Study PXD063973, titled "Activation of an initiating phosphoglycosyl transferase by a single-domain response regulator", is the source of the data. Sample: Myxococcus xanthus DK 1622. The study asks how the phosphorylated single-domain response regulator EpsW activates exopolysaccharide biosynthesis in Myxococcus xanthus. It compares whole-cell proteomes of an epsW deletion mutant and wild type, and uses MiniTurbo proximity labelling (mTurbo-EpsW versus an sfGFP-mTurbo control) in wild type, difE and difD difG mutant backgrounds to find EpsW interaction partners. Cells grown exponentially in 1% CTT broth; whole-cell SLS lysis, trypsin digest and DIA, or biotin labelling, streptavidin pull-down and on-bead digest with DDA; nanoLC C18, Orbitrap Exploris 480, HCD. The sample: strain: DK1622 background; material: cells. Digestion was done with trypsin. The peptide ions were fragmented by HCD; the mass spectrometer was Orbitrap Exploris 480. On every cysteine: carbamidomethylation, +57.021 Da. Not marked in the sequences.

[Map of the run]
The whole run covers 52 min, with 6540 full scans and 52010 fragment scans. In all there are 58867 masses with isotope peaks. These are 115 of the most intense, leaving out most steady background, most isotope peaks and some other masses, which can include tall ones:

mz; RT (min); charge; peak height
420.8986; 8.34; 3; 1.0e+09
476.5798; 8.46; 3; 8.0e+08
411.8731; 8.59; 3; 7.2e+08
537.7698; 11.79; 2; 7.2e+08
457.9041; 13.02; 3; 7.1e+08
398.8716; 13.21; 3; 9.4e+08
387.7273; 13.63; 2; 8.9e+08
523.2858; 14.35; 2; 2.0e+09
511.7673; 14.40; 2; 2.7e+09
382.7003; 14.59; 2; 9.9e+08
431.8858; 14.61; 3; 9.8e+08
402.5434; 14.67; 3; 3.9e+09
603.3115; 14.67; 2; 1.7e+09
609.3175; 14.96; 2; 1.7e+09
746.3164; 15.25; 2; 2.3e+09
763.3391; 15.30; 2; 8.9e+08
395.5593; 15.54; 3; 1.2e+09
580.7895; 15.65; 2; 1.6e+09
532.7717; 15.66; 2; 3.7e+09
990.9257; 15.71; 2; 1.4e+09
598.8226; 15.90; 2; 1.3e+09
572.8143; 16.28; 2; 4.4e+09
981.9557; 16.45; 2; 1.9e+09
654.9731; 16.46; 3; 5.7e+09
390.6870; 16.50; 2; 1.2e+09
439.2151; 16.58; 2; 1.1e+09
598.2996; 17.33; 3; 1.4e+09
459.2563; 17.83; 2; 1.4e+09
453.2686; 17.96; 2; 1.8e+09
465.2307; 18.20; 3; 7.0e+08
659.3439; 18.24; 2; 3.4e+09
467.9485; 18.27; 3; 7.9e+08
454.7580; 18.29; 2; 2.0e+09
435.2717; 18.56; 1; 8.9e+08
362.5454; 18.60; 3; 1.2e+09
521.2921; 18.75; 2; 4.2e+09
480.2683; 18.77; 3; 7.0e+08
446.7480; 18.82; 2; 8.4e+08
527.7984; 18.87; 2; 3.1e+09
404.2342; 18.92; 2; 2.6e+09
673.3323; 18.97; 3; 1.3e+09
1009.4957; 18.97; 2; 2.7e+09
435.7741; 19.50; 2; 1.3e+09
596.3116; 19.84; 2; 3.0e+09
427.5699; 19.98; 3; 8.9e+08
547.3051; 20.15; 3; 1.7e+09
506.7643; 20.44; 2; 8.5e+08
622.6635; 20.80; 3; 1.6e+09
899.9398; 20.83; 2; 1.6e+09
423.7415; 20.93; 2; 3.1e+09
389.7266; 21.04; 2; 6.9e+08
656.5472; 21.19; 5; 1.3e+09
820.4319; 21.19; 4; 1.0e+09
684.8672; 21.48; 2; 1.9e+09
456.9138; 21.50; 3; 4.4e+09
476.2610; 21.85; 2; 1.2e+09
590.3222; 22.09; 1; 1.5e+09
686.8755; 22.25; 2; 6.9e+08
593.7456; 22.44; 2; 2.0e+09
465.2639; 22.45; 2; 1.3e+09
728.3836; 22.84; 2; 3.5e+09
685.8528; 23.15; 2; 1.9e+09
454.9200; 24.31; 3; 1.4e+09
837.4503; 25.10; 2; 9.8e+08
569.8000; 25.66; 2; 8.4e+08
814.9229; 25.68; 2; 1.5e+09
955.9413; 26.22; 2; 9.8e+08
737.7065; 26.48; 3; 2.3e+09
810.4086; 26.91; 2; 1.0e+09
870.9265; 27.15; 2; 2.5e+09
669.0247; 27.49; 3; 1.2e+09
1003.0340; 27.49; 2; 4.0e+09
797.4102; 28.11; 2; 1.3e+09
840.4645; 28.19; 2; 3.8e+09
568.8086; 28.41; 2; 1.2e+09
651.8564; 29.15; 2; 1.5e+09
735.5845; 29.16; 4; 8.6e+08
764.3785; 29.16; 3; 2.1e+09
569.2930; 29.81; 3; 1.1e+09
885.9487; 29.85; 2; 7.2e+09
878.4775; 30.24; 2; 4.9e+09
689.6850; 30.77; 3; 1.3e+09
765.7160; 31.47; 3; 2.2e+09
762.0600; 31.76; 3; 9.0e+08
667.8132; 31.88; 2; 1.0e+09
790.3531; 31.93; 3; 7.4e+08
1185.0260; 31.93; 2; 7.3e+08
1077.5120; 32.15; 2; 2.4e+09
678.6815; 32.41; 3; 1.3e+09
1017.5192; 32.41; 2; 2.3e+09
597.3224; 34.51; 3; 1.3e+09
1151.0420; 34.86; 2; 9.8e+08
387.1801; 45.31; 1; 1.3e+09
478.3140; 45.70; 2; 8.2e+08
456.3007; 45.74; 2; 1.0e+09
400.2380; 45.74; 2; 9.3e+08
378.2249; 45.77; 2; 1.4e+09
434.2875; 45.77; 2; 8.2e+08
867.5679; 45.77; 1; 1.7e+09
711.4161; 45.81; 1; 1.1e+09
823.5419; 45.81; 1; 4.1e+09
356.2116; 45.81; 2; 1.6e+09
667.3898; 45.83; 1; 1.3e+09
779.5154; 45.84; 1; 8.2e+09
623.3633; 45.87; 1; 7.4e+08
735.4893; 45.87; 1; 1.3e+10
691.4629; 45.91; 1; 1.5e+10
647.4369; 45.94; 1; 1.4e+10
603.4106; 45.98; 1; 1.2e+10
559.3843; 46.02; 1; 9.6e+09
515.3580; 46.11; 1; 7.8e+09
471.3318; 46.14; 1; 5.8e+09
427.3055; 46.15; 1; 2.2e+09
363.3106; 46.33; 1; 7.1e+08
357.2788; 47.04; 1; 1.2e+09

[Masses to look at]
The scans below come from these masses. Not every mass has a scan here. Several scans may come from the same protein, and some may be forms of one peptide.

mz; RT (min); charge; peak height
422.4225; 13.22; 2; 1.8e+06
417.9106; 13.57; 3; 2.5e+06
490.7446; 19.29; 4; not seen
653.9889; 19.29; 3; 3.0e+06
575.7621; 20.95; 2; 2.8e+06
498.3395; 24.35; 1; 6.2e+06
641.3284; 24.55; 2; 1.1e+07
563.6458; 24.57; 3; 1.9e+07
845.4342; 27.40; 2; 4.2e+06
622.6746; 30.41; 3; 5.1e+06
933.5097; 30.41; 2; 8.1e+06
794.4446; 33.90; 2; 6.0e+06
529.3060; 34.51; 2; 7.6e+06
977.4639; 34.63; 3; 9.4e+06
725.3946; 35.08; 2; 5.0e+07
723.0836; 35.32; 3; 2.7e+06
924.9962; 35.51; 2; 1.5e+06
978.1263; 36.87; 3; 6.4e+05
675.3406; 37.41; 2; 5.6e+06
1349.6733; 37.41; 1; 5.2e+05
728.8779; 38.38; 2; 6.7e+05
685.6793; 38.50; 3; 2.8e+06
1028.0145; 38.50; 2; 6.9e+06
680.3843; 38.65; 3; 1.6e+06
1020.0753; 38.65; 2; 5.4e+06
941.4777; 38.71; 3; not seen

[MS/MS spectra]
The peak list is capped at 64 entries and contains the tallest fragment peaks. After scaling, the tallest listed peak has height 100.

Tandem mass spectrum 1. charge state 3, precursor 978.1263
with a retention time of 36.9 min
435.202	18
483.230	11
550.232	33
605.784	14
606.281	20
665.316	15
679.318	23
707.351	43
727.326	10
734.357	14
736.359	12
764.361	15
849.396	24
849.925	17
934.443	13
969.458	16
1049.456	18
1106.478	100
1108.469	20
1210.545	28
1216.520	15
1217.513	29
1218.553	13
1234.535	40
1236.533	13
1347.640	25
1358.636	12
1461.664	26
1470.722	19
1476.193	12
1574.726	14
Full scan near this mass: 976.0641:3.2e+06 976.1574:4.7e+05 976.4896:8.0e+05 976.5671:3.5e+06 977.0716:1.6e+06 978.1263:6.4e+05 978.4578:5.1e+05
Peak assignments:
- 435.202: y3 +MER
- 550.232: y4 +D
- 734.357: y6 +AI
- 1049.456: y9 +AED
- 1106.478: y10 +G
- 1234.535: y11 +Q
- 1347.640: y12 +L
- 1461.664: y13 +N
- 1574.726: y14 +L
- 707.351: b7
- 764.361: b8 +G
- 1210.545: b12
- 605.784: b12²⁺
- 679.318: b13²⁺ +F
- 1470.722: b14 +L
- 1216.520: y11-H2O
- 1217.513: y11-NH3
- 665.316: y12-H2O²⁺
- 969.458: y17-H2O²⁺
- 606.281: b12²⁺ M+1
Likeliest peptide: DHQGAVVGPDYAFLNLQGAEDAIDMER at M+1 - good
From: Immunity MXAN-0049 protein domain-containing protein (MXAN_0046, Q1DG94) (or a close relative)

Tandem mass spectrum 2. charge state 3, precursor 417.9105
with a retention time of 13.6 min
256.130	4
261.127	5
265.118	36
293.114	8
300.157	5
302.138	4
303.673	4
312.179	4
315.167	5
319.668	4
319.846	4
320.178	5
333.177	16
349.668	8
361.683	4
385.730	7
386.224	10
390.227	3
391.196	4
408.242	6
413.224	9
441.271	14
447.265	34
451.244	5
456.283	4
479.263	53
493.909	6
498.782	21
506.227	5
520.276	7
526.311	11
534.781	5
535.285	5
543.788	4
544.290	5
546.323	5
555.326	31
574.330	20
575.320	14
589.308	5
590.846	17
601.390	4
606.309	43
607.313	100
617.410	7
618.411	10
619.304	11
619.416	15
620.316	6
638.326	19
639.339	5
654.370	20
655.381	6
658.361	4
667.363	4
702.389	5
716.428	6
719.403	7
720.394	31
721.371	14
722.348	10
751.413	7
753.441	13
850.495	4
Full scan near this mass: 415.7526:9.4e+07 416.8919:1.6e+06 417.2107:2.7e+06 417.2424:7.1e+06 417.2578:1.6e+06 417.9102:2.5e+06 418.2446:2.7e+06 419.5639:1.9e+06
Peak assignments:
- 312.179: y2 +HR
- 413.224: y3 +T
- 526.311: y4 +L
- 654.370: y5 +Q
- 753.441: y6 +V
- 441.271: y7²⁺ +K
- 498.782: y8²⁺ +D
- 555.326: y9²⁺ +L
- 590.846: y10²⁺ +A
- 546.323: y9-H2O²⁺
Likeliest peptide: AALDKVQLTHR - firm
From: ABC transporter, ATP-binding protein (MXAN_4174, Q1D4S4)

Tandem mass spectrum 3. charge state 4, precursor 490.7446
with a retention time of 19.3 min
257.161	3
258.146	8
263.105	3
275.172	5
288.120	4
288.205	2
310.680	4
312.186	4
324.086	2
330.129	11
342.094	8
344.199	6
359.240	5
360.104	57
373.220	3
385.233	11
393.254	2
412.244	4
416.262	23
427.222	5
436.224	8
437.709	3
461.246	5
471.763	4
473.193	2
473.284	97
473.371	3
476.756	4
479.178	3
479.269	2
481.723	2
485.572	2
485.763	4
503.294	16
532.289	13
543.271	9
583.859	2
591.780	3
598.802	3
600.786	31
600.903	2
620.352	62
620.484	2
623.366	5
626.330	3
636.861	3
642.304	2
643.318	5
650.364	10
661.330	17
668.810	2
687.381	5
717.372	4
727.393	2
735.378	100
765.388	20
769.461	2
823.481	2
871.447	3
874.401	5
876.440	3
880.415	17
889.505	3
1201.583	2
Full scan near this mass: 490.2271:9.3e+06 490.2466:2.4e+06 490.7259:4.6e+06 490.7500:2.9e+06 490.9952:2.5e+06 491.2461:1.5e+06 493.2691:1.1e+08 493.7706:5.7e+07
Peak assignments:
- 275.172: y2 +QK
- 461.246: y3 +W
- 532.289: y4 +A
- 661.330: y5 +E
- 479.269: b4
- 626.330: b5 +F
- 727.393: b6 +T
- 871.447: b8 +GS
- 436.224: b8²⁺
- 485.763: b9²⁺ +V
- 543.271: b10²⁺ +D
- 600.786: b11²⁺ +D
- 257.161: y2-H2O
- 258.146: y2-NH3
- 643.318: y5-H2O
- 427.222: b8-H2O²⁺
- 476.756: b9-H2O²⁺
- 591.780: b11-H2O²⁺
Likeliest peptide: KVNHFTGSVDDVEAWQK - firm
From: 2-oxoadipate dioxygenase/decarboxylase (MXAN_0331, Q1DFG8)
Probable second peptide in the scan: DEDFGGLAR (2+, m/z 490.23): y3 359.240, b3 360.104, y4 416.262, y5 473.284, y6 620.352, y7 735.378

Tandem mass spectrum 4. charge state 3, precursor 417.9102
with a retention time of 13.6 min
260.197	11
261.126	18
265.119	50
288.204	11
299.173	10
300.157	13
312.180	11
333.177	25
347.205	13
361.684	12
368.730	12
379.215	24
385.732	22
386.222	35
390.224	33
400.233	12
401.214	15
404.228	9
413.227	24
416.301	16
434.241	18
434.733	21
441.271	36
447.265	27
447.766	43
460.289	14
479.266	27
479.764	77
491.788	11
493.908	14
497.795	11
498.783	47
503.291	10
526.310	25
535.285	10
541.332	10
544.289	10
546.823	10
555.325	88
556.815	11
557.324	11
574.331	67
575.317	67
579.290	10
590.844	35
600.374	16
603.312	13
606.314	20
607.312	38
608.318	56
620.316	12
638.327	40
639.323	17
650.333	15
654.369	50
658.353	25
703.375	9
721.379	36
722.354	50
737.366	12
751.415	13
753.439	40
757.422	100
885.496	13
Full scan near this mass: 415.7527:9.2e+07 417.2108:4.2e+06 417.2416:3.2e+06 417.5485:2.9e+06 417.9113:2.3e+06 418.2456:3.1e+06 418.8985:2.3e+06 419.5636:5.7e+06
Same precursor as scan 2 and at about the same time. Shared peaks include that scan's y3, y4, y5, y6, y7²⁺, y8²⁺, y9²⁺ and y10²⁺.
Peak assignments:
- 312.180: y2 +HR
- 413.227: y3 +T
- 526.310: y4 +L
- 654.369: y5 +Q
- 753.439: y6 +V
- 441.271: y7²⁺ +K
- 498.783: y8²⁺ +D
- 555.325: y9²⁺ +L
- 590.844: y10²⁺ +A
- 300.157: ALD internal
Likeliest peptide: AALDKVQLTHR - firm
From: ABC transporter, ATP-binding protein (MXAN_4174, Q1D4S4)

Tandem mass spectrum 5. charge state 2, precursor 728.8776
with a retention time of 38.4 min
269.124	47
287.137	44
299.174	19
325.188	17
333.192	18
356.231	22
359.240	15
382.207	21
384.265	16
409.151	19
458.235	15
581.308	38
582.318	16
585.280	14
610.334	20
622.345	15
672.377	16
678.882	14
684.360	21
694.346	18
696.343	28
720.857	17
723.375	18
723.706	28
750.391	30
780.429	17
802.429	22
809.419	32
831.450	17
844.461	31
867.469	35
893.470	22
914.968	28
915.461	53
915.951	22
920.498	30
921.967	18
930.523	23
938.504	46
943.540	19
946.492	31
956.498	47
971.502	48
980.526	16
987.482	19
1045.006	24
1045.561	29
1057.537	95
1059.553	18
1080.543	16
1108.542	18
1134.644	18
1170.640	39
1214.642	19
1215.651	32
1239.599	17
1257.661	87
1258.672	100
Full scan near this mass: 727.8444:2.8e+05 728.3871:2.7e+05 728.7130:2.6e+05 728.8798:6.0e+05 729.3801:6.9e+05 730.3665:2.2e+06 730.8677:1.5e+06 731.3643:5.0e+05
Peak assignments:
- 333.192: y2 +WK
- 581.308: y4 +TF
- 696.343: y5 +D
- 809.419: y6 +L
- 956.498: y7 +F
- 1057.537: y8 +T
- 1170.640: y9 +L
- 1257.661: y10 +S
- 287.137: b3 +AQS
- 684.360: y11-H2O²⁺
- 269.124: b3-H2O
- 382.207: b4-H2O
- 1258.672: y10 M+1
Likeliest peptide: AQSLTFLDTFWK - firm
From: Transporter, MotA/TolQ/ExbB proton channel family (MXAN_5753, Q1D0D3)

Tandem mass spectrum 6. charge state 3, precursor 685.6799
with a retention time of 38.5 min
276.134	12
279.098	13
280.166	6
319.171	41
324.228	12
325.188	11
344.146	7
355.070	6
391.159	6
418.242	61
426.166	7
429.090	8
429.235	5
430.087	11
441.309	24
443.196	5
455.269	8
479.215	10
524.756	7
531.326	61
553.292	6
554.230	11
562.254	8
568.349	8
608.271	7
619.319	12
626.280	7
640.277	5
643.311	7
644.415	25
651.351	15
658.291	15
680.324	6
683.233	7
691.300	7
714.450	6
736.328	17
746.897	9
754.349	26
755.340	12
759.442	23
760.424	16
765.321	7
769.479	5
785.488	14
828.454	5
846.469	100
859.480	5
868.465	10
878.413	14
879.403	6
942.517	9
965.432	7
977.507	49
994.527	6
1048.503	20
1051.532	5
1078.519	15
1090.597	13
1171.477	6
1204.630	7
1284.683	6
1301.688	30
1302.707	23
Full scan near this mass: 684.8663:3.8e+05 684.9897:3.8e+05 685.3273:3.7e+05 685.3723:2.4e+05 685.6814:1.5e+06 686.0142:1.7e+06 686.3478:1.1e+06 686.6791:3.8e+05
Peak assignments:
- 319.171: y3 +SGR
- 418.242: y4 +V
- 531.326: y5 +L
- 644.415: y6 +L
- 759.442: y7 +D
- 846.469: y8 +S
- 977.507: y9 +M
- 1090.597: y10 +L
- 1204.630: y11 +N
- 1301.688: y12 +P
- 651.351: y12²⁺
- 479.215: b4
- 626.280: b5 +F
- 754.349: b6 +Q
- 965.432: b8 +PN
- 1078.519: b9 +L
- 828.454: y8-H2O
- 1284.683: y12-NH3
- 608.271: b5-H2O
- 736.328: b6-H2O
- 276.134: FQ internal
- 279.098: YD internal
- 325.188: PNL internal
- 391.159: DFQ internal
- 426.166: YDF internal
- 429.235: SDLL internal
- 658.291: PNLMSD internal
Likeliest peptide: TVYDFQPNLMSDLLVSGR - firm
From: Immunity MXAN-0049 protein domain-containing protein (MXAN_0046, Q1DG94)

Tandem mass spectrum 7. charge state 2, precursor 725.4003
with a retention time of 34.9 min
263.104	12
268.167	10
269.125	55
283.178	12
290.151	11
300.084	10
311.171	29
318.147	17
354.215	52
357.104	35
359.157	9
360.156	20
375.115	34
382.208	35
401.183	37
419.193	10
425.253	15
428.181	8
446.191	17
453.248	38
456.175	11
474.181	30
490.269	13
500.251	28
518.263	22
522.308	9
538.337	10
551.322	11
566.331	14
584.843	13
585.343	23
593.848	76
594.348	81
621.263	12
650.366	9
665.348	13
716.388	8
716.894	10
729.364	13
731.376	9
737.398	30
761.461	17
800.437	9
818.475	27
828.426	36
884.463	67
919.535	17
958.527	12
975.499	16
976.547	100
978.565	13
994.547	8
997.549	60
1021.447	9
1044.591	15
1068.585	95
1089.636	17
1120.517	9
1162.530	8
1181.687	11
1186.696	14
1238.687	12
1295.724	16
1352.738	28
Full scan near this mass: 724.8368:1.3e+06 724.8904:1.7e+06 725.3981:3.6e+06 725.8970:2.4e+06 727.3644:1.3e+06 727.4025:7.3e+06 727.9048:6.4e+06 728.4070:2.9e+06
Peak assignments:
- 522.308: y4
- 650.366: y5 +Q
- 737.398: y6 +S
- 884.463: y7 +F
- 997.549: y8 +L
- 1068.585: y9 +A
- 1181.687: y10 +I
- 1238.687: y11 +G
- 1295.724: y12 +G
- 1352.738: y13 +G
- 269.125: b4
- 382.208: b5 +I
- 453.248: b6 +A
- 566.331: b7 +L
- 800.437: b9 +FS
- 490.269: y8-H2O²⁺
- 354.215: a5
- 425.253: a6
- 538.337: a7
- 716.388: precursor-H2O²⁺
- 716.894: precursor-NH3²⁺
Likeliest peptide: PGGGIALFSQSFIR - good
From: 2-oxoadipate dioxygenase/decarboxylase (MXAN_0331, Q1DFG8)

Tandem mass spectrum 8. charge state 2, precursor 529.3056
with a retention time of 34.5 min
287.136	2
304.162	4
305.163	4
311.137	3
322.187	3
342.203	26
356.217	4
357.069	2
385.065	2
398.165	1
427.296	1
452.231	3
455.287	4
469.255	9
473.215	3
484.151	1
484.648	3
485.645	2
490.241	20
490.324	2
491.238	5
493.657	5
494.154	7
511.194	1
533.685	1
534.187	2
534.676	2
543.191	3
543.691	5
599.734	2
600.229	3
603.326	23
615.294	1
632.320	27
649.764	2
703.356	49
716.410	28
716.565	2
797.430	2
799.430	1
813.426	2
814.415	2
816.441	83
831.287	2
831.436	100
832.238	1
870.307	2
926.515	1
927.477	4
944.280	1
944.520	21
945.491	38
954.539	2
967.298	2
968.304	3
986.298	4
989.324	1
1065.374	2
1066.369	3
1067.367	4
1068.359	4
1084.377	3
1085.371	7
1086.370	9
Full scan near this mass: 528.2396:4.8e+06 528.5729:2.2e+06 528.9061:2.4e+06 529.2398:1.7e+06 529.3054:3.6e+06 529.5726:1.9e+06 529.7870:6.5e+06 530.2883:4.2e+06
Peak assignments:
- 304.162: y2 +ER
- 490.241: y3 +W
- 603.326: y4 +L
- 716.410: y5 +L
- 831.436: y6 +D
- 944.520: y7 +L
- 342.203: b3 +LLD
- 455.287: b4 +L
- 287.136: y2-NH3
- 473.215: y3-NH3
- 813.426: y6-H2O
- 814.415: y6-NH3
- 926.515: y7-H2O
Likeliest peptide: LLDLLWER - firm
From: 2-oxoadipate dioxygenase/decarboxylase (MXAN_0331, Q1DFG8)
Probable second peptide in the scan: IEIAYFFR (2+, m/z 529.79): y2 322.187, b3 356.217, y3 469.255, y4 632.320, y5 703.356, y6 816.441

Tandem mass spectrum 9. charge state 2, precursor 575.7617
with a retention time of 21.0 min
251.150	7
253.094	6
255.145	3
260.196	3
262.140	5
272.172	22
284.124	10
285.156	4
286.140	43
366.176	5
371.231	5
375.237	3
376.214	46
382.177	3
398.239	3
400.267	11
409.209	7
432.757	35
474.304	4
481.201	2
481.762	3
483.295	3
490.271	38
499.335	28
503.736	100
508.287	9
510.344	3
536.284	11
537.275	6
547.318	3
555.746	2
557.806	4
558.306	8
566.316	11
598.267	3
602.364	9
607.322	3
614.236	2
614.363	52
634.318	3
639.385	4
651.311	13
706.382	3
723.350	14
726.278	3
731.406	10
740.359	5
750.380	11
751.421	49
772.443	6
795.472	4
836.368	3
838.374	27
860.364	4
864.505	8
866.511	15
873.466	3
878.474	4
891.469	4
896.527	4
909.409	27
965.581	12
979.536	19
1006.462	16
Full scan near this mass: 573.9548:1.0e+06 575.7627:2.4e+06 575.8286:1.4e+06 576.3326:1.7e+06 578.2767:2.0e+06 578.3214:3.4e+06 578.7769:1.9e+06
Peak assignments:
- 262.140: y2 +DK
- 409.209: y3 +F
- 723.350: y5 +WQ
- 838.374: y6 +D
- 909.409: y7 +A
- 1006.462: y8 +P
- 503.736: y8²⁺
- 284.124: PAD internal
- 598.267: PADWQ internal
Likeliest peptide: GSPADWQFDK - firm
From: Immunity MXAN-0049 protein domain-containing protein (MXAN_0046, Q1DG94)
Probable second peptide in the scan: GQVNLEHIIK (2+, m/z 575.83): y2 260.196, b3 285.156, y4 510.344, y5 639.385, y7 866.511, b8 891.469, y8 965.581

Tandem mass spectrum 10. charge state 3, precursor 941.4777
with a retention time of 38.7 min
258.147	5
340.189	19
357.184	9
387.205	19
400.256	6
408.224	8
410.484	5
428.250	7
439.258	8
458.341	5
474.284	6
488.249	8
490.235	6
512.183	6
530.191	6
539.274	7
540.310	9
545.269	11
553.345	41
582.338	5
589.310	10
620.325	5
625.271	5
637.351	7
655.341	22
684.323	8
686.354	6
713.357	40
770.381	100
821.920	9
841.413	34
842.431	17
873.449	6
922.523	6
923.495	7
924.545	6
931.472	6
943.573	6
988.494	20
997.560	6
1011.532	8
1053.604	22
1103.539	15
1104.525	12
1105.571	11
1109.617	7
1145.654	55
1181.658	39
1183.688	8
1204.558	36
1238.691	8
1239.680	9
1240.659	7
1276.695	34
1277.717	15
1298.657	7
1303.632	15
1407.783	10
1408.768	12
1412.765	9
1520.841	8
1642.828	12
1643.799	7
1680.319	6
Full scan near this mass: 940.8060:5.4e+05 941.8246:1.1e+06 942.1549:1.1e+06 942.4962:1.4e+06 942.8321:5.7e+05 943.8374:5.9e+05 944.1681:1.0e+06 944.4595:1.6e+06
Peak assignments: nothing assigned
Likeliest peptide: none found

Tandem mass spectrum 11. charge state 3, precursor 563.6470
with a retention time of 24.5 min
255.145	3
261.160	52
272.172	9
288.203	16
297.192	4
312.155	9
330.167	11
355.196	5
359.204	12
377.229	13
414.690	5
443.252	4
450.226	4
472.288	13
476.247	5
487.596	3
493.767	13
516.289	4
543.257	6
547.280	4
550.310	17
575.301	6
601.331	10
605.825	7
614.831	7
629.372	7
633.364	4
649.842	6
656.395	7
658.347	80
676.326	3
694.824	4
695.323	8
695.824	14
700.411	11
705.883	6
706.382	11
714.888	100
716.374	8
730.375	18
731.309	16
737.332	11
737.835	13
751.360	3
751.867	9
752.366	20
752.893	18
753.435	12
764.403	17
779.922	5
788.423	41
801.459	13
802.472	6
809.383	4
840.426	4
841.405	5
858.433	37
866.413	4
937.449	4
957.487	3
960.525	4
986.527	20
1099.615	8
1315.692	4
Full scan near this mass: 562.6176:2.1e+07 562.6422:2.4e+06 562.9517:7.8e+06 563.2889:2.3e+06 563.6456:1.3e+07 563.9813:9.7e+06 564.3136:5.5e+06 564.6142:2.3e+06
Peak assignments:
- 272.172: y2 +PR
- 359.204: y3 +S
- 472.288: y4 +L
- 601.331: y5 +E
- 730.375: y6 +E
- 858.433: y7 +Q
- 986.527: y8 +K
- 493.767: y8²⁺
- 1099.615: y9 +L
- 550.310: y9²⁺
- 614.831: y10²⁺ +E
- 1315.692: y11 +S
- 658.347: y11²⁺
- 714.888: y12²⁺ +I
- 788.423: y13²⁺ +F
- 261.160: b2 +IF
- 255.145: y2-NH3
- 840.426: y7-H2O
- 841.405: y7-NH3
- 605.825: y10-H2O²⁺
- 705.883: y12-H2O²⁺
- 706.382: y12-NH3²⁺
- 312.155: ISE-H2O internal
- 330.167: ISE internal
- 443.252: ISEL internal
Likeliest peptide: IFISELKQEELSPR - firm
From: 2-oxoadipate dioxygenase/decarboxylase (MXAN_0331, Q1DFG8)
Probable second peptide in the scan: GGPLTALVQNR (2+, m/z 563.32): y4 516.289, y5 629.372, y6 700.411, y7 801.459

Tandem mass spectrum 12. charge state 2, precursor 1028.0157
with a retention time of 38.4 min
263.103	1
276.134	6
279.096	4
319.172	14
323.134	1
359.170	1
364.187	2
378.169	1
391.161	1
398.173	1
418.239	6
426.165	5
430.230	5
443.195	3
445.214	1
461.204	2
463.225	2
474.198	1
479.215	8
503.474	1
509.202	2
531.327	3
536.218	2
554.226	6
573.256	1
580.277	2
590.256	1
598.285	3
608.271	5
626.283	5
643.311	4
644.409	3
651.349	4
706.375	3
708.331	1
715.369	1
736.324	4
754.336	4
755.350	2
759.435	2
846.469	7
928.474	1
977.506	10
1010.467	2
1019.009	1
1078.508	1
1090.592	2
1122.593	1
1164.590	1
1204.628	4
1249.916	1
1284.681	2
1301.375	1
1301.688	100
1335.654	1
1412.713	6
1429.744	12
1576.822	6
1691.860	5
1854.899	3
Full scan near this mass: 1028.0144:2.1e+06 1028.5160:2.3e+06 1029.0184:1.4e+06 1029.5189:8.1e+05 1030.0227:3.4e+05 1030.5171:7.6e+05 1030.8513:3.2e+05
Same neutral mass as scan 6, in a different charge state and at about the same time. The peaks in common include scan 6's y6, y7, y8, y9, y10, y11, y12 and y12²⁺.
Peak assignments:
- 319.172: y3 +SGR
- 418.239: y4 +V
- 531.327: y5 +L
- 644.409: y6 +L
- 759.435: y7 +D
- 846.469: y8 +S
- 977.506: y9 +M
- 1090.592: y10 +L
- 1204.628: y11 +N
- 1301.688: y12 +P
- 651.349: y12²⁺
- 1429.744: y13 +Q
- 715.369: y13²⁺
- 1576.822: y14 +F
- 1691.860: y15 +D
- 1854.899: y16 +Y
- 364.187: b3 +TVY
- 479.215: b4 +D
- 626.283: b5 +F
- 754.336: b6 +Q
- 1078.508: b9 +PNL
- 1284.681: y12-NH3
- 1412.713: y13-NH3
- 706.375: y13-H2O²⁺
- 461.204: b4-H2O
- 608.271: b5-H2O
- 736.324: b6-H2O
- 598.285: a5
- 1019.009: precursor-H2O²⁺
- 263.103: DF internal
- 276.134: FQ internal
- 279.096: YD internal
- 378.169: VYD internal
- 391.161: DFQ internal
- 426.165: YDF internal
- 554.226: YDFQ internal
Likeliest peptide: TVYDFQPNLMSDLLVSGR - firm
From: Immunity MXAN-0049 protein domain-containing protein (MXAN_0046, Q1DG94)

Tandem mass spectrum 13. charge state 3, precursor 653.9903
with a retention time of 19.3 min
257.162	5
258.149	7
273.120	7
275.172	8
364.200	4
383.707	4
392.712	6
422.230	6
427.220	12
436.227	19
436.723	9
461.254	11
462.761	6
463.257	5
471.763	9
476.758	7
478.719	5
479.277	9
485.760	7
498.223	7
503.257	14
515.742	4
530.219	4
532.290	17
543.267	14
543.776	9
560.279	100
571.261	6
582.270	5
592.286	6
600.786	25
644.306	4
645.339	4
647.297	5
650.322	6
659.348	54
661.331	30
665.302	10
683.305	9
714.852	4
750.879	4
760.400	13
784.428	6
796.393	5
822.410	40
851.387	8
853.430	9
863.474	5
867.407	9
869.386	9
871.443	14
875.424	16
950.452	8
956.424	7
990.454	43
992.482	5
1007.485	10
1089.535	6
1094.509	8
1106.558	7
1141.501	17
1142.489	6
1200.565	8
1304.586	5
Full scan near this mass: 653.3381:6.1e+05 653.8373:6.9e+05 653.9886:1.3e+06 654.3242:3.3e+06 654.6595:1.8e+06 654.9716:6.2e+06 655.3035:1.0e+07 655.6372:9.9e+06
Same neutral mass as scan 3, at another charge and at about the same time. Recurring here: scan 3's b8²⁺, b9²⁺, b10²⁺, b11²⁺, y2, y3, y4 and y5.
Peak assignments:
- 275.172: y2 +QK
- 461.254: y3 +W
- 532.290: y4 +A
- 661.331: y5 +E
- 760.400: y6 +V
- 875.424: y7 +D
- 990.454: y8 +D
- 1089.535: y9 +V
- 479.277: b4
- 364.200: b6²⁺ +FT
- 392.712: b7²⁺ +G
- 871.443: b8 +S
- 436.227: b8²⁺
- 485.760: b9²⁺ +V
- 543.267: b10²⁺ +D
- 1200.565: b11 +D
- 600.786: b11²⁺
- 650.322: b12²⁺ +V
- 714.852: b13²⁺ +E
- 257.162: y2-H2O
- 258.149: y2-NH3
- 644.306: y5-NH3
- 383.707: b7-H2O²⁺
- 853.430: b8-H2O
- 427.220: b8-H2O²⁺
- 476.758: b9-H2O²⁺
Likeliest peptide: KVNHFTGSVDDVEAWQK - firm
From: 2-oxoadipate dioxygenase/decarboxylase (MXAN_0331, Q1DFG8)
Probable second peptide in the scan: NAHSATTWSGQYVGGAEAR (3+, m/z 654.97): y5 503.257, y6 560.279, y7 659.348, y8 822.410, b9 956.424, b11 1141.501

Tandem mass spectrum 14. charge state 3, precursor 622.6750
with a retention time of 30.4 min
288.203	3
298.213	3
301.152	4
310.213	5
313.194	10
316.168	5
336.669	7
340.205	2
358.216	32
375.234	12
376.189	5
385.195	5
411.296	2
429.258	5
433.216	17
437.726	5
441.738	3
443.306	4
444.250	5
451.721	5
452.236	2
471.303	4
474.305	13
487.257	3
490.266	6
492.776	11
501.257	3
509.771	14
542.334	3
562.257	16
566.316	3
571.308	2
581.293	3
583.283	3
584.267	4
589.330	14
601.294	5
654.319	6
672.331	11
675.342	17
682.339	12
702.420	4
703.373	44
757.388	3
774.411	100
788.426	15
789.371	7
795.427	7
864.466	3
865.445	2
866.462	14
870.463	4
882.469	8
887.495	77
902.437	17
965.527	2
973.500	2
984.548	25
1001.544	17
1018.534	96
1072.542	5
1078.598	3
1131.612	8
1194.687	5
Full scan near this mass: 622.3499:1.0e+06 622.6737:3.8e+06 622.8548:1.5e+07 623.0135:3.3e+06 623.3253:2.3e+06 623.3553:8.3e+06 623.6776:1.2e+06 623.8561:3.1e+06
Peak assignments:
- 376.189: y4
- 433.216: y5 +G
- 562.257: y6 +E
- 675.342: y7 +L
- 788.426: y8 +L
- 887.495: y9 +V
- 444.250: y9²⁺
- 984.548: y10 +P
- 492.776: y10²⁺
- 1194.687: y12 +PL
- 301.152: b3 +QTA
- 601.294: b6 +TQA
- 672.331: b7 +A
- 882.469: b9 +PL
- 1078.598: b11 +PV
- 870.463: y9-NH3
- 589.330: y12-NH3²⁺
- 583.283: b6-H2O
- 584.267: b6-NH3
- 654.319: b7-H2O
- 864.466: b9-H2O
- 865.445: b9-NH3
- 310.213: LPV internal
Likeliest peptide: QTATQAAPLPVLLEGGGSR - firm
From: 2-oxoadipate dioxygenase/decarboxylase (MXAN_0331, Q1DFG8)
Probable second peptide in the scan: LLMLANDVSLR (2+, m/z 622.85): y2 288.203, b3 358.216, y3 375.234, b4 471.303, y4 474.305, b5 542.334, y6 703.373, y7 774.411, y9 1018.534, y10 1131.612

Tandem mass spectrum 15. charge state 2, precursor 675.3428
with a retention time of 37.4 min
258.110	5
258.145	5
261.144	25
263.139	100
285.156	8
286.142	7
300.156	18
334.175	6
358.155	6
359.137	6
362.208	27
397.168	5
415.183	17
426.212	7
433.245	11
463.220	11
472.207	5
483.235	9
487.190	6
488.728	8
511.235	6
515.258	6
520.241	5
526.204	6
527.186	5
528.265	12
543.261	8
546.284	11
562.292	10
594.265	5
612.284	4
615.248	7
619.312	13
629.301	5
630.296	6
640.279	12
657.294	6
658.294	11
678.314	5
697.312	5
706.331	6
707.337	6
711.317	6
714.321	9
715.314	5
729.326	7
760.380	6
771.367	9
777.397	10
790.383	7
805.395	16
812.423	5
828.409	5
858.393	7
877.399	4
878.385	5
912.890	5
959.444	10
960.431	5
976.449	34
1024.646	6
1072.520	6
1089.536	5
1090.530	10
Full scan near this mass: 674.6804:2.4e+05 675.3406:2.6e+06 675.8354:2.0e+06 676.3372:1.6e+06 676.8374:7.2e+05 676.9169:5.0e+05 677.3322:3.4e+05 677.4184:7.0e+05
Peak assignments:
- 261.144: y2 +EL
- 263.139: b2 +VY
- 362.208: b3 +V
- 433.245: b4 +A
- 562.292: b5 +E
- 619.312: b6 +G
- 805.395: b7 +W
- 976.449: b9 +NG
- 1089.536: b10 +L
- 528.265: y5-NH3
- 771.367: y7-NH3
- 959.444: b9-NH3
- 1072.520: b10-NH3
- 777.397: a7
- 258.110: AEG internal
- 285.156: NGL internal
- 300.156: VAE internal
- 334.175: YVA internal
- 463.220: YVAE internal
Likeliest peptide: VYVAEGWNGLEL - firm
From: Immunity MXAN-0049 protein domain-containing protein (MXAN_0046, Q1DG94)

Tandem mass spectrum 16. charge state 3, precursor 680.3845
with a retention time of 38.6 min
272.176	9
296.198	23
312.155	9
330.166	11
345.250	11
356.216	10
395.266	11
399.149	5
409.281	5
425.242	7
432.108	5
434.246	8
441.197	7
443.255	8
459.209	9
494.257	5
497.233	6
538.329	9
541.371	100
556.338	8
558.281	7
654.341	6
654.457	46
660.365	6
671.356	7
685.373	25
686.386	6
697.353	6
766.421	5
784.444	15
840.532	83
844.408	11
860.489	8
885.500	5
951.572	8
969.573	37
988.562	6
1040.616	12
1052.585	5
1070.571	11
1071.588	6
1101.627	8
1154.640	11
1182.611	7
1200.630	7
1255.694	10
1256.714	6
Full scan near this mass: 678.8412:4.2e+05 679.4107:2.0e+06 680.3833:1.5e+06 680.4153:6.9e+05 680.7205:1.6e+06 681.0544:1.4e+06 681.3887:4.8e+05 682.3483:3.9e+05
Peak assignments:
- 345.250: y3 +VVK
- 541.371: y5 +PV
- 654.457: y6 +L
- 840.532: y7 +W
- 969.573: y8 +E
- 1040.616: y9 +A
- 1154.640: y10 +N
- 1255.694: y11 +T
- 356.216: b3 +LIE
- 443.255: b4 +S
- 556.338: b5 +L
- 685.373: b6 +E
- 784.444: b7 +V
- 885.500: b8 +T
- 1070.571: b10 +NA
- 951.572: y8-H2O
- 425.242: b4-H2O
- 538.329: b5-H2O
- 766.421: b7-H2O
- 1182.611: b11-NH3
- 296.198: PVV internal
- 312.155: IES-H2O internal
- 330.166: IES internal
- 395.266: PVVV internal
- 409.281: LPVV internal
- 459.209: ESLE internal
Likeliest peptide: LIESLEVTNAEWLPVVVK - firm
From: Immunity MXAN-0049 protein domain-containing protein (MXAN_0046, Q1DG94)

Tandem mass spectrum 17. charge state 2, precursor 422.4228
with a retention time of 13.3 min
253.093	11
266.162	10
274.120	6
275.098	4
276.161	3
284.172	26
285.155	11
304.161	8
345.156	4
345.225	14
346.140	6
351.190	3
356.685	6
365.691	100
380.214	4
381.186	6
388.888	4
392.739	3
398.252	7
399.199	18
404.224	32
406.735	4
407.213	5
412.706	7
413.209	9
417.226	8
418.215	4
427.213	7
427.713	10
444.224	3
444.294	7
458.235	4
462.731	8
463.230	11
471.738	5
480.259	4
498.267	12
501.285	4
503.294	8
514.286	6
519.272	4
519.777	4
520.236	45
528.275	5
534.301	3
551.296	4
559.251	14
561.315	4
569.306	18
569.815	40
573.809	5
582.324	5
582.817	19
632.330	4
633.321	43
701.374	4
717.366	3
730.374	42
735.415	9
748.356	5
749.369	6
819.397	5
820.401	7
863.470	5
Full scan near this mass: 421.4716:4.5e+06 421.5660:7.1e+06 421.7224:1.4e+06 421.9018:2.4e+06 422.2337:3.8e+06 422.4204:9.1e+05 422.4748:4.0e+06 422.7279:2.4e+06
Peak assignments: nothing assigned
Likeliest peptide: unidentified

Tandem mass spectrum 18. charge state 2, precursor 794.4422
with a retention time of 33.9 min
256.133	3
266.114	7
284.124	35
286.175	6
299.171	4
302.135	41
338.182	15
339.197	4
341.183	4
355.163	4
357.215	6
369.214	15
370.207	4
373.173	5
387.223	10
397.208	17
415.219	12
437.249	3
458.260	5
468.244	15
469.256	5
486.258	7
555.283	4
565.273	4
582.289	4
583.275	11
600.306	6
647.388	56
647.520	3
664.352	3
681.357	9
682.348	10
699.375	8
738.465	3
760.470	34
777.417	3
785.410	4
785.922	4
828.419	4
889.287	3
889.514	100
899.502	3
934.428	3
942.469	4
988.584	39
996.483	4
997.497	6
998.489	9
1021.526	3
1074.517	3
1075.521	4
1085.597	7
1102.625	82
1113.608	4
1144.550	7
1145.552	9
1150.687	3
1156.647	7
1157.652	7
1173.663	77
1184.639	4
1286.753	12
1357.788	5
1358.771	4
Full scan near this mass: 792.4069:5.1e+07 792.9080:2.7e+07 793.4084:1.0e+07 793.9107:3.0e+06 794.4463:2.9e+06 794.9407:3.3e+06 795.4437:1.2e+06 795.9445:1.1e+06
Peak assignments:
- 338.182: y2 +YR
- 437.249: y3 +V
- 647.388: y5 +PL
- 760.470: y6 +L
- 889.514: y7 +E
- 988.584: y8 +V
- 1102.625: y9 +N
- 1173.663: y10 +A
- 1286.753: y11 +L
- 1357.788: y12 +A
- 302.135: b3 +ETA
- 415.219: b4 +L
- 486.258: b5 +A
- 600.306: b6 +N
- 699.375: b7 +V
- 828.419: b8 +E
- 1085.597: y9-NH3
- 1156.647: y10-NH3
- 284.124: b3-H2O
- 397.208: b4-H2O
- 468.244: b5-H2O
- 582.289: b6-H2O
- 583.275: b6-NH3
- 681.357: b7-H2O
- 682.348: b7-NH3
- 1021.526: b10-NH3
- 387.223: a4
- 458.260: a5
- 785.922: precursor-NH3²⁺
- 286.175: TAL internal
- 299.171: LAN internal
- 357.215: TALA internal
- 370.207: ALAN internal
- 1157.652: y10-NH3 M+1
Likeliest peptide: ETALANVELPLVYR - firm
From: ABC transporter, ATP-binding protein (MXAN_4174, Q1D4S4)

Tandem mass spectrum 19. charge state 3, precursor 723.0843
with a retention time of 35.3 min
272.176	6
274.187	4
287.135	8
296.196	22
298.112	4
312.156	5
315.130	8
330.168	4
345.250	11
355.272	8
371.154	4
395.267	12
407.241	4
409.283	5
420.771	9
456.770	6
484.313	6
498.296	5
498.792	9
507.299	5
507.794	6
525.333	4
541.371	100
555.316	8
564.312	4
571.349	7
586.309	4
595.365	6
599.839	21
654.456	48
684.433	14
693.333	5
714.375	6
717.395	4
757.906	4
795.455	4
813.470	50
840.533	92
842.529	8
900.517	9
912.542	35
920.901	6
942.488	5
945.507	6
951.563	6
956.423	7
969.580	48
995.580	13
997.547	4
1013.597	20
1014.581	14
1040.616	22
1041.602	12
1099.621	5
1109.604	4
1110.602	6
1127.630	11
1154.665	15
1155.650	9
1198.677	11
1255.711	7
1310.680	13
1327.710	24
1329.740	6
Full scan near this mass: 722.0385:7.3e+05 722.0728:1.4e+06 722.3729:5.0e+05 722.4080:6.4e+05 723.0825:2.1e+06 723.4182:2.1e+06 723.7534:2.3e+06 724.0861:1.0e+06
Against scan 16, this peptide measures about 128.10 Da heavier. The peaks in common include scan 16's y3, y5, y6, y7, y8, y9, y10 and y11. Moved by the same mass: scan 16's b3 to 484.313 (b4 here), b4 to 571.349 (b5 here), b5 to 684.433 (b6 here), b6 to 813.470 (b7 here), b7 to 912.542 (b8 here).
Peak assignments:
- 345.250: y3 +VVK
- 541.371: y5 +PV
- 654.456: y6 +L
- 840.533: y7 +W
- 420.771: y7²⁺
- 969.580: y8 +E
- 1040.616: y9 +A
- 1154.665: y10 +N
- 1255.711: y11 +T
- 355.272: b3 +KLI
- 484.313: b4 +E
- 571.349: b5 +S
- 684.433: b6 +L
- 813.470: b7 +E
- 407.241: b7²⁺
- 912.542: b8 +V
- 456.770: b8²⁺
- 1013.597: b9 +T
- 507.299: b9²⁺
- 1127.630: b10 +N
- 564.312: b10²⁺
- 1198.677: b11 +A
- 599.839: b11²⁺
- 1327.710: b12 +E
- 951.563: y8-H2O
- 795.455: b7-H2O
- 995.580: b9-H2O
- 498.296: b9-H2O²⁺
- 498.792: b9-NH3²⁺
- 1110.602: b10-NH3
- 555.316: b10-H2O²⁺
- 1310.680: b12-NH3
- 287.135: TNA internal
- 296.196: PVV internal
- 312.156: IES-H2O internal
- 315.130: NAE internal
- 330.168: IES internal
- 395.267: PVVV internal
- 409.283: LPVV internal
Likeliest peptide: KLIESLEVTNAEWLPVVVK - firm
From: Immunity MXAN-0049 protein domain-containing protein (MXAN_0046, Q1DG94)

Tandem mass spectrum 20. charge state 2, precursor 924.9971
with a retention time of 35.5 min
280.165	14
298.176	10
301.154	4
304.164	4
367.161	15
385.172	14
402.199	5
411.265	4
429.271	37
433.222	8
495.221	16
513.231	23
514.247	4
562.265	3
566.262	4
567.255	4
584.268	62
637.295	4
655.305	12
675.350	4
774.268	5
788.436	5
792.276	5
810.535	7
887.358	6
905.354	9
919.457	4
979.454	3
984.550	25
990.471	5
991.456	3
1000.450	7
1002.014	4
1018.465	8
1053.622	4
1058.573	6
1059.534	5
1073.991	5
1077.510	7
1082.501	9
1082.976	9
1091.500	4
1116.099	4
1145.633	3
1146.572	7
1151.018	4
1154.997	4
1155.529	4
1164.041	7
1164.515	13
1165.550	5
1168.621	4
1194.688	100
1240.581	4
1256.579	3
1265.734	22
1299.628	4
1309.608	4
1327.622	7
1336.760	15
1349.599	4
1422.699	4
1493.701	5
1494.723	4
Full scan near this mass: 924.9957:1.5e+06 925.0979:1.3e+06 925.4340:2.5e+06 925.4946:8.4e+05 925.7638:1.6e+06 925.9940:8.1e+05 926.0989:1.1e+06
Compared with scan 14, the neutral mass is about 17.02 Da lighter. Recurring here: scan 14's y5, y6, y7, y8, y10 and y12. Moved by the same mass: that scan's b6 to 584.268, b7 to 655.305.
Peak assignments:
- 433.222: y5
- 562.265: y6 +E
- 675.350: y7 +L
- 788.436: y8 +L
- 984.550: y10 +PV
- 1194.688: y12 +PL
- 1265.734: y13 +A
- 1336.760: y14 +A
- 385.172: b4
- 513.231: b5 +Q
- 584.268: b6 +A
- 655.305: b7 +A
- 367.161: b4-H2O
- 495.221: b5-H2O
- 566.262: b6-H2O
- 637.295: b7-H2O
- 301.154: ATQ internal
- 402.199: TATQ internal
Likeliest peptide: (-17.03)-QTATQAAPLPVLLEGGGSR - firm
From: 2-oxoadipate dioxygenase/decarboxylase (MXAN_0331, Q1DFG8)

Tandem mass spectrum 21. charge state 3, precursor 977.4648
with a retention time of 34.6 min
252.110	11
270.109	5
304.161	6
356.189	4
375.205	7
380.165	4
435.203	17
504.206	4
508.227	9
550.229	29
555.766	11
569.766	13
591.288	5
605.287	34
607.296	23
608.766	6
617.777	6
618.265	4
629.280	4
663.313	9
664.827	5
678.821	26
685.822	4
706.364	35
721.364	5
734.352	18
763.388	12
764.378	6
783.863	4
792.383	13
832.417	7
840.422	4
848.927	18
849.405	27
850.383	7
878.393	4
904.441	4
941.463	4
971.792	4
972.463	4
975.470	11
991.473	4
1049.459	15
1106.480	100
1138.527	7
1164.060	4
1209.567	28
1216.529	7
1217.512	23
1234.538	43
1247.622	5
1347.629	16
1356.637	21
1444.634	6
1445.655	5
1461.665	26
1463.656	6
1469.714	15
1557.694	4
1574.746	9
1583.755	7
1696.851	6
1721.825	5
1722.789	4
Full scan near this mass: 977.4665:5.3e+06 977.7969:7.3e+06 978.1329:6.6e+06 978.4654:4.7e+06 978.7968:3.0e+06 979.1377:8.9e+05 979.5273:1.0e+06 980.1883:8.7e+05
Peak assignments:
- 304.161: y2 +ER
- 435.203: y3 +M
- 550.229: y4 +D
- 663.313: y5 +I
- 734.352: y6 +A
- 1049.459: y9 +AED
- 1106.480: y10 +G
- 1234.538: y11 +Q
- 617.777: y11²⁺
- 1347.629: y12 +L
- 1461.665: y13 +N
- 1574.746: y14 +L
- 1721.825: y15 +F
- 252.110: b2 +NH
- 380.165: b3 +Q
- 508.227: b5 +GA
- 607.296: b6 +V
- 706.364: b7 +V
- 763.388: b8 +G
- 975.470: b10 +PD
- 1138.527: b11 +Y
- 569.766: b11²⁺
- 1209.567: b12 +A
- 605.287: b12²⁺
- 1356.637: b13 +F
- 678.821: b13²⁺
- 1469.714: b14 +L
- 1583.755: b15 +N
- 792.383: b15²⁺
- 1696.851: b16 +L
- 848.927: b16²⁺
- 941.463: b18²⁺ +QG
- 1216.529: y11-H2O
- 1217.512: y11-NH3
- 608.766: y11-H2O²⁺
- 1444.634: y13-NH3
- 783.863: b15-NH3²⁺
- 840.422: b16-NH3²⁺
- 904.441: b17-NH3²⁺
- 971.792: precursor-NH3³⁺
- 270.109: GPD internal
- 375.205: FLN internal
Likeliest peptide: NHQGAVVGPDYAFLNLQGAEDAIDMER - firm
From: Immunity MXAN-0049 protein domain-containing protein (MXAN_0046, Q1DG94)

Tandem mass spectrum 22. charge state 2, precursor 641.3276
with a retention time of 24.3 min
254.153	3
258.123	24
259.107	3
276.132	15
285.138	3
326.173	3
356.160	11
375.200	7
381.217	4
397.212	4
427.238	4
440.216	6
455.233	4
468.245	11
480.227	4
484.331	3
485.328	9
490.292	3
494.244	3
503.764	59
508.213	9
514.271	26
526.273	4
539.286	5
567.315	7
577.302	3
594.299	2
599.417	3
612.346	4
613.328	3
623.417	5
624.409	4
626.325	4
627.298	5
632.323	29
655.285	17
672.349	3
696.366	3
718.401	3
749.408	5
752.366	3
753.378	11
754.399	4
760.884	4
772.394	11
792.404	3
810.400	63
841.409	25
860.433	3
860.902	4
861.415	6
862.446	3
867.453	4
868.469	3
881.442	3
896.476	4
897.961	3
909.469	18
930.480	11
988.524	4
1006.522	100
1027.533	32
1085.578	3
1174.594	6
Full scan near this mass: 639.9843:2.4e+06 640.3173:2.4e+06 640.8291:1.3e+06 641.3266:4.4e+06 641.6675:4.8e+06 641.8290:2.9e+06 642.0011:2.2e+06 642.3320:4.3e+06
Peak assignments:
- 381.217: y3 +FSK
- 468.245: y4 +S
- 567.315: y5 +V
- 753.378: y7 +GE
- 810.400: y8 +G
- 909.469: y9 +V
- 455.233: y9²⁺
- 1006.522: y10 +P
- 503.764: y10²⁺
- 577.302: y11²⁺ +F
- 276.132: b2 +QF
- 258.123: b2-H2O
- 259.107: b2-NH3
- 356.160: b3-NH3
- 632.323: precursor-H2O²⁺
- 440.216: PVGGE internal
- 539.286: PVGGEV internal
Likeliest peptide: QFPVGGEVSFSK - firm
From: Immunity MXAN-0049 protein domain-containing protein (MXAN_0046, Q1DG94)
Probable second peptide in the scan: KIPDSAHFPPDIDTLEK (3+, m/z 641.67): y6 718.401, y8 930.480, y9 1027.533, y10 1174.594

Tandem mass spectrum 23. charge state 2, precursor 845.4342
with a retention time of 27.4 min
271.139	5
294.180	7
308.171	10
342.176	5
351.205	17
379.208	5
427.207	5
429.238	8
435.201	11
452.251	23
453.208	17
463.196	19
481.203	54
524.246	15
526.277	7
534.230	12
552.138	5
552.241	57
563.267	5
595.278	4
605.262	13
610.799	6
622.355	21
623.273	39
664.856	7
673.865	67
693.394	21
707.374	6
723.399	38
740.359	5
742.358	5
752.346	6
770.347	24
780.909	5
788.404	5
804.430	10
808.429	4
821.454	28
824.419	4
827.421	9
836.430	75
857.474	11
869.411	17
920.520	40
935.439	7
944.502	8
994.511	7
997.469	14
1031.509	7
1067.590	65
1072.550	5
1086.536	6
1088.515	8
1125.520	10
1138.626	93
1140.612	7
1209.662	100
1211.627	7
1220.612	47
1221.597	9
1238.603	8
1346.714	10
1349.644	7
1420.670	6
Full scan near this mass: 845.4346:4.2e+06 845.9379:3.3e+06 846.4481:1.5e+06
Peak assignments:
- 294.180: y2 +FK
- 351.205: y3 +G
- 452.251: y4 +T
- 622.355: y6 +GL
- 693.394: y7 +A
- 821.454: y8 +Q
- 920.520: y9 +V
- 1067.590: y10 +F
- 1138.626: y11 +A
- 1209.662: y12 +A
- 1346.714: y13 +H
- 673.865: y13²⁺
- 723.399: y14²⁺ +V
- 780.909: y15²⁺ +D
- 481.203: b4
- 552.241: b5 +A
- 623.273: b6 +A
- 770.347: b7 +F
- 869.411: b8 +V
- 997.469: b9 +Q
- 1125.520: b11 +AG
- 563.267: b11²⁺
- 1238.603: b12 +L
- 804.430: y8-NH3
- 664.856: y13-H2O²⁺
- 463.196: b4-H2O
- 534.230: b5-H2O
- 605.262: b6-H2O
- 752.346: b7-H2O
- 1220.612: b12-H2O
- 1221.597: b12-NH3
- 610.799: b12-H2O²⁺
- 453.208: a4
- 524.246: a5
- 836.430: precursor-H2O²⁺
- 308.171: VHA internal
- 379.208: VHAA internal
- 427.207: HAAF internal
Likeliest peptide: EDVHAAFVQAGLTGFK - firm
From: Immunity MXAN-0049 protein domain-containing protein (MXAN_0046, Q1DG94)

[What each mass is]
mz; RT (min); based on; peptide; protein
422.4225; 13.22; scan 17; unknown; -
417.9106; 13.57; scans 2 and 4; AALDKVQLTHR; ABC transporter, ATP-binding protein (Q1D4S4)
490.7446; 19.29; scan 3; KVNHFTGSVDDVEAWQK; 2-oxoadipate dioxygenase/decarboxylase (Q1DFG8)
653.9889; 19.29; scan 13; KVNHFTGSVDDVEAWQK; 2-oxoadipate dioxygenase/decarboxylase (Q1DFG8)
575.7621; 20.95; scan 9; GSPADWQFDK; Immunity MXAN-0049 protein domain-containing protein (Q1DG94)
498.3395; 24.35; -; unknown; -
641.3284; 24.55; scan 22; QFPVGGEVSFSK; Immunity MXAN-0049 protein domain-containing protein (Q1DG94)
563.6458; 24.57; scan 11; IFISELKQEELSPR; 2-oxoadipate dioxygenase/decarboxylase (Q1DFG8)
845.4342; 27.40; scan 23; EDVHAAFVQAGLTGFK; Immunity MXAN-0049 protein domain-containing protein (Q1DG94)
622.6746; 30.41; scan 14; QTATQAAPLPVLLEGGGSR; 2-oxoadipate dioxygenase/decarboxylase (Q1DFG8)
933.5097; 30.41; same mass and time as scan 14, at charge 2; QTATQAAPLPVLLEGGGSR; 2-oxoadipate dioxygenase/decarboxylase (Q1DFG8)
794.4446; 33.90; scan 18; ETALANVELPLVYR; ABC transporter, ATP-binding protein (Q1D4S4)
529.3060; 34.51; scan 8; LLDLLWER; 2-oxoadipate dioxygenase/decarboxylase (Q1DFG8)
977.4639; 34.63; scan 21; NHQGAVVGPDYAFLNLQGAEDAIDMER; Immunity MXAN-0049 protein domain-containing protein (Q1DG94)
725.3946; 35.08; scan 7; PGGGIALFSQSFIR; 2-oxoadipate dioxygenase/decarboxylase (Q1DFG8)
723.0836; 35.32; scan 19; KLIESLEVTNAEWLPVVVK; Immunity MXAN-0049 protein domain-containing protein (Q1DG94)
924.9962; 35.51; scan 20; (-17.03)-QTATQAAPLPVLLEGGGSR; 2-oxoadipate dioxygenase/decarboxylase (Q1DFG8)
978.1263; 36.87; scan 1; DHQGAVVGPDYAFLNLQGAEDAIDMER at M+1; Immunity MXAN-0049 protein domain-containing protein (Q1DG94) (or a close relative)
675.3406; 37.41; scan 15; VYVAEGWNGLEL; Immunity MXAN-0049 protein domain-containing protein (Q1DG94)
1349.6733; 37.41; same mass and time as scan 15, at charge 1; VYVAEGWNGLEL; Immunity MXAN-0049 protein domain-containing protein (Q1DG94)
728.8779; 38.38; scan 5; AQSLTFLDTFWK; Transporter, MotA/TolQ/ExbB proton channel family (Q1D0D3)
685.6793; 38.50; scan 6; TVYDFQPNLMSDLLVSGR; Immunity MXAN-0049 protein domain-containing protein (Q1DG94)
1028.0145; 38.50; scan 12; TVYDFQPNLMSDLLVSGR; Immunity MXAN-0049 protein domain-containing protein (Q1DG94)
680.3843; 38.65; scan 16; LIESLEVTNAEWLPVVVK; Immunity MXAN-0049 protein domain-containing protein (Q1DG94)
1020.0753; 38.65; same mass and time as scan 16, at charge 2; LIESLEVTNAEWLPVVVK; Immunity MXAN-0049 protein domain-containing protein (Q1DG94)
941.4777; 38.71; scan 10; unknown; -

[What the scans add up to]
- Scans 1, 6, 9, 12, 15, 16, 19, 21, 22 and 23: 9 peptides of Immunity MXAN-0049 protein domain-containing protein (MXAN_0046, Q1DG94). These scans cover residues 40-49, 56-67, 74-91, 94-139 and 185-212 of its 212 residues. 1 of the peptides could also come from a close relative.
- Scans 2, 4 and 18: 2 peptides of ABC transporter, ATP-binding protein (MXAN_4174, Q1D4S4). These scans cover residues 107-120 and 133-143 of its 250 residues.
- Scans 3, 7, 8, 11, 13, 14 and 20: 5 peptides of 2-oxoadipate dioxygenase/decarboxylase (MXAN_0331, Q1DFG8). These scans cover residues 9-16, 48-61, 91-104, 159-175 and 198-216 of its 251 residues.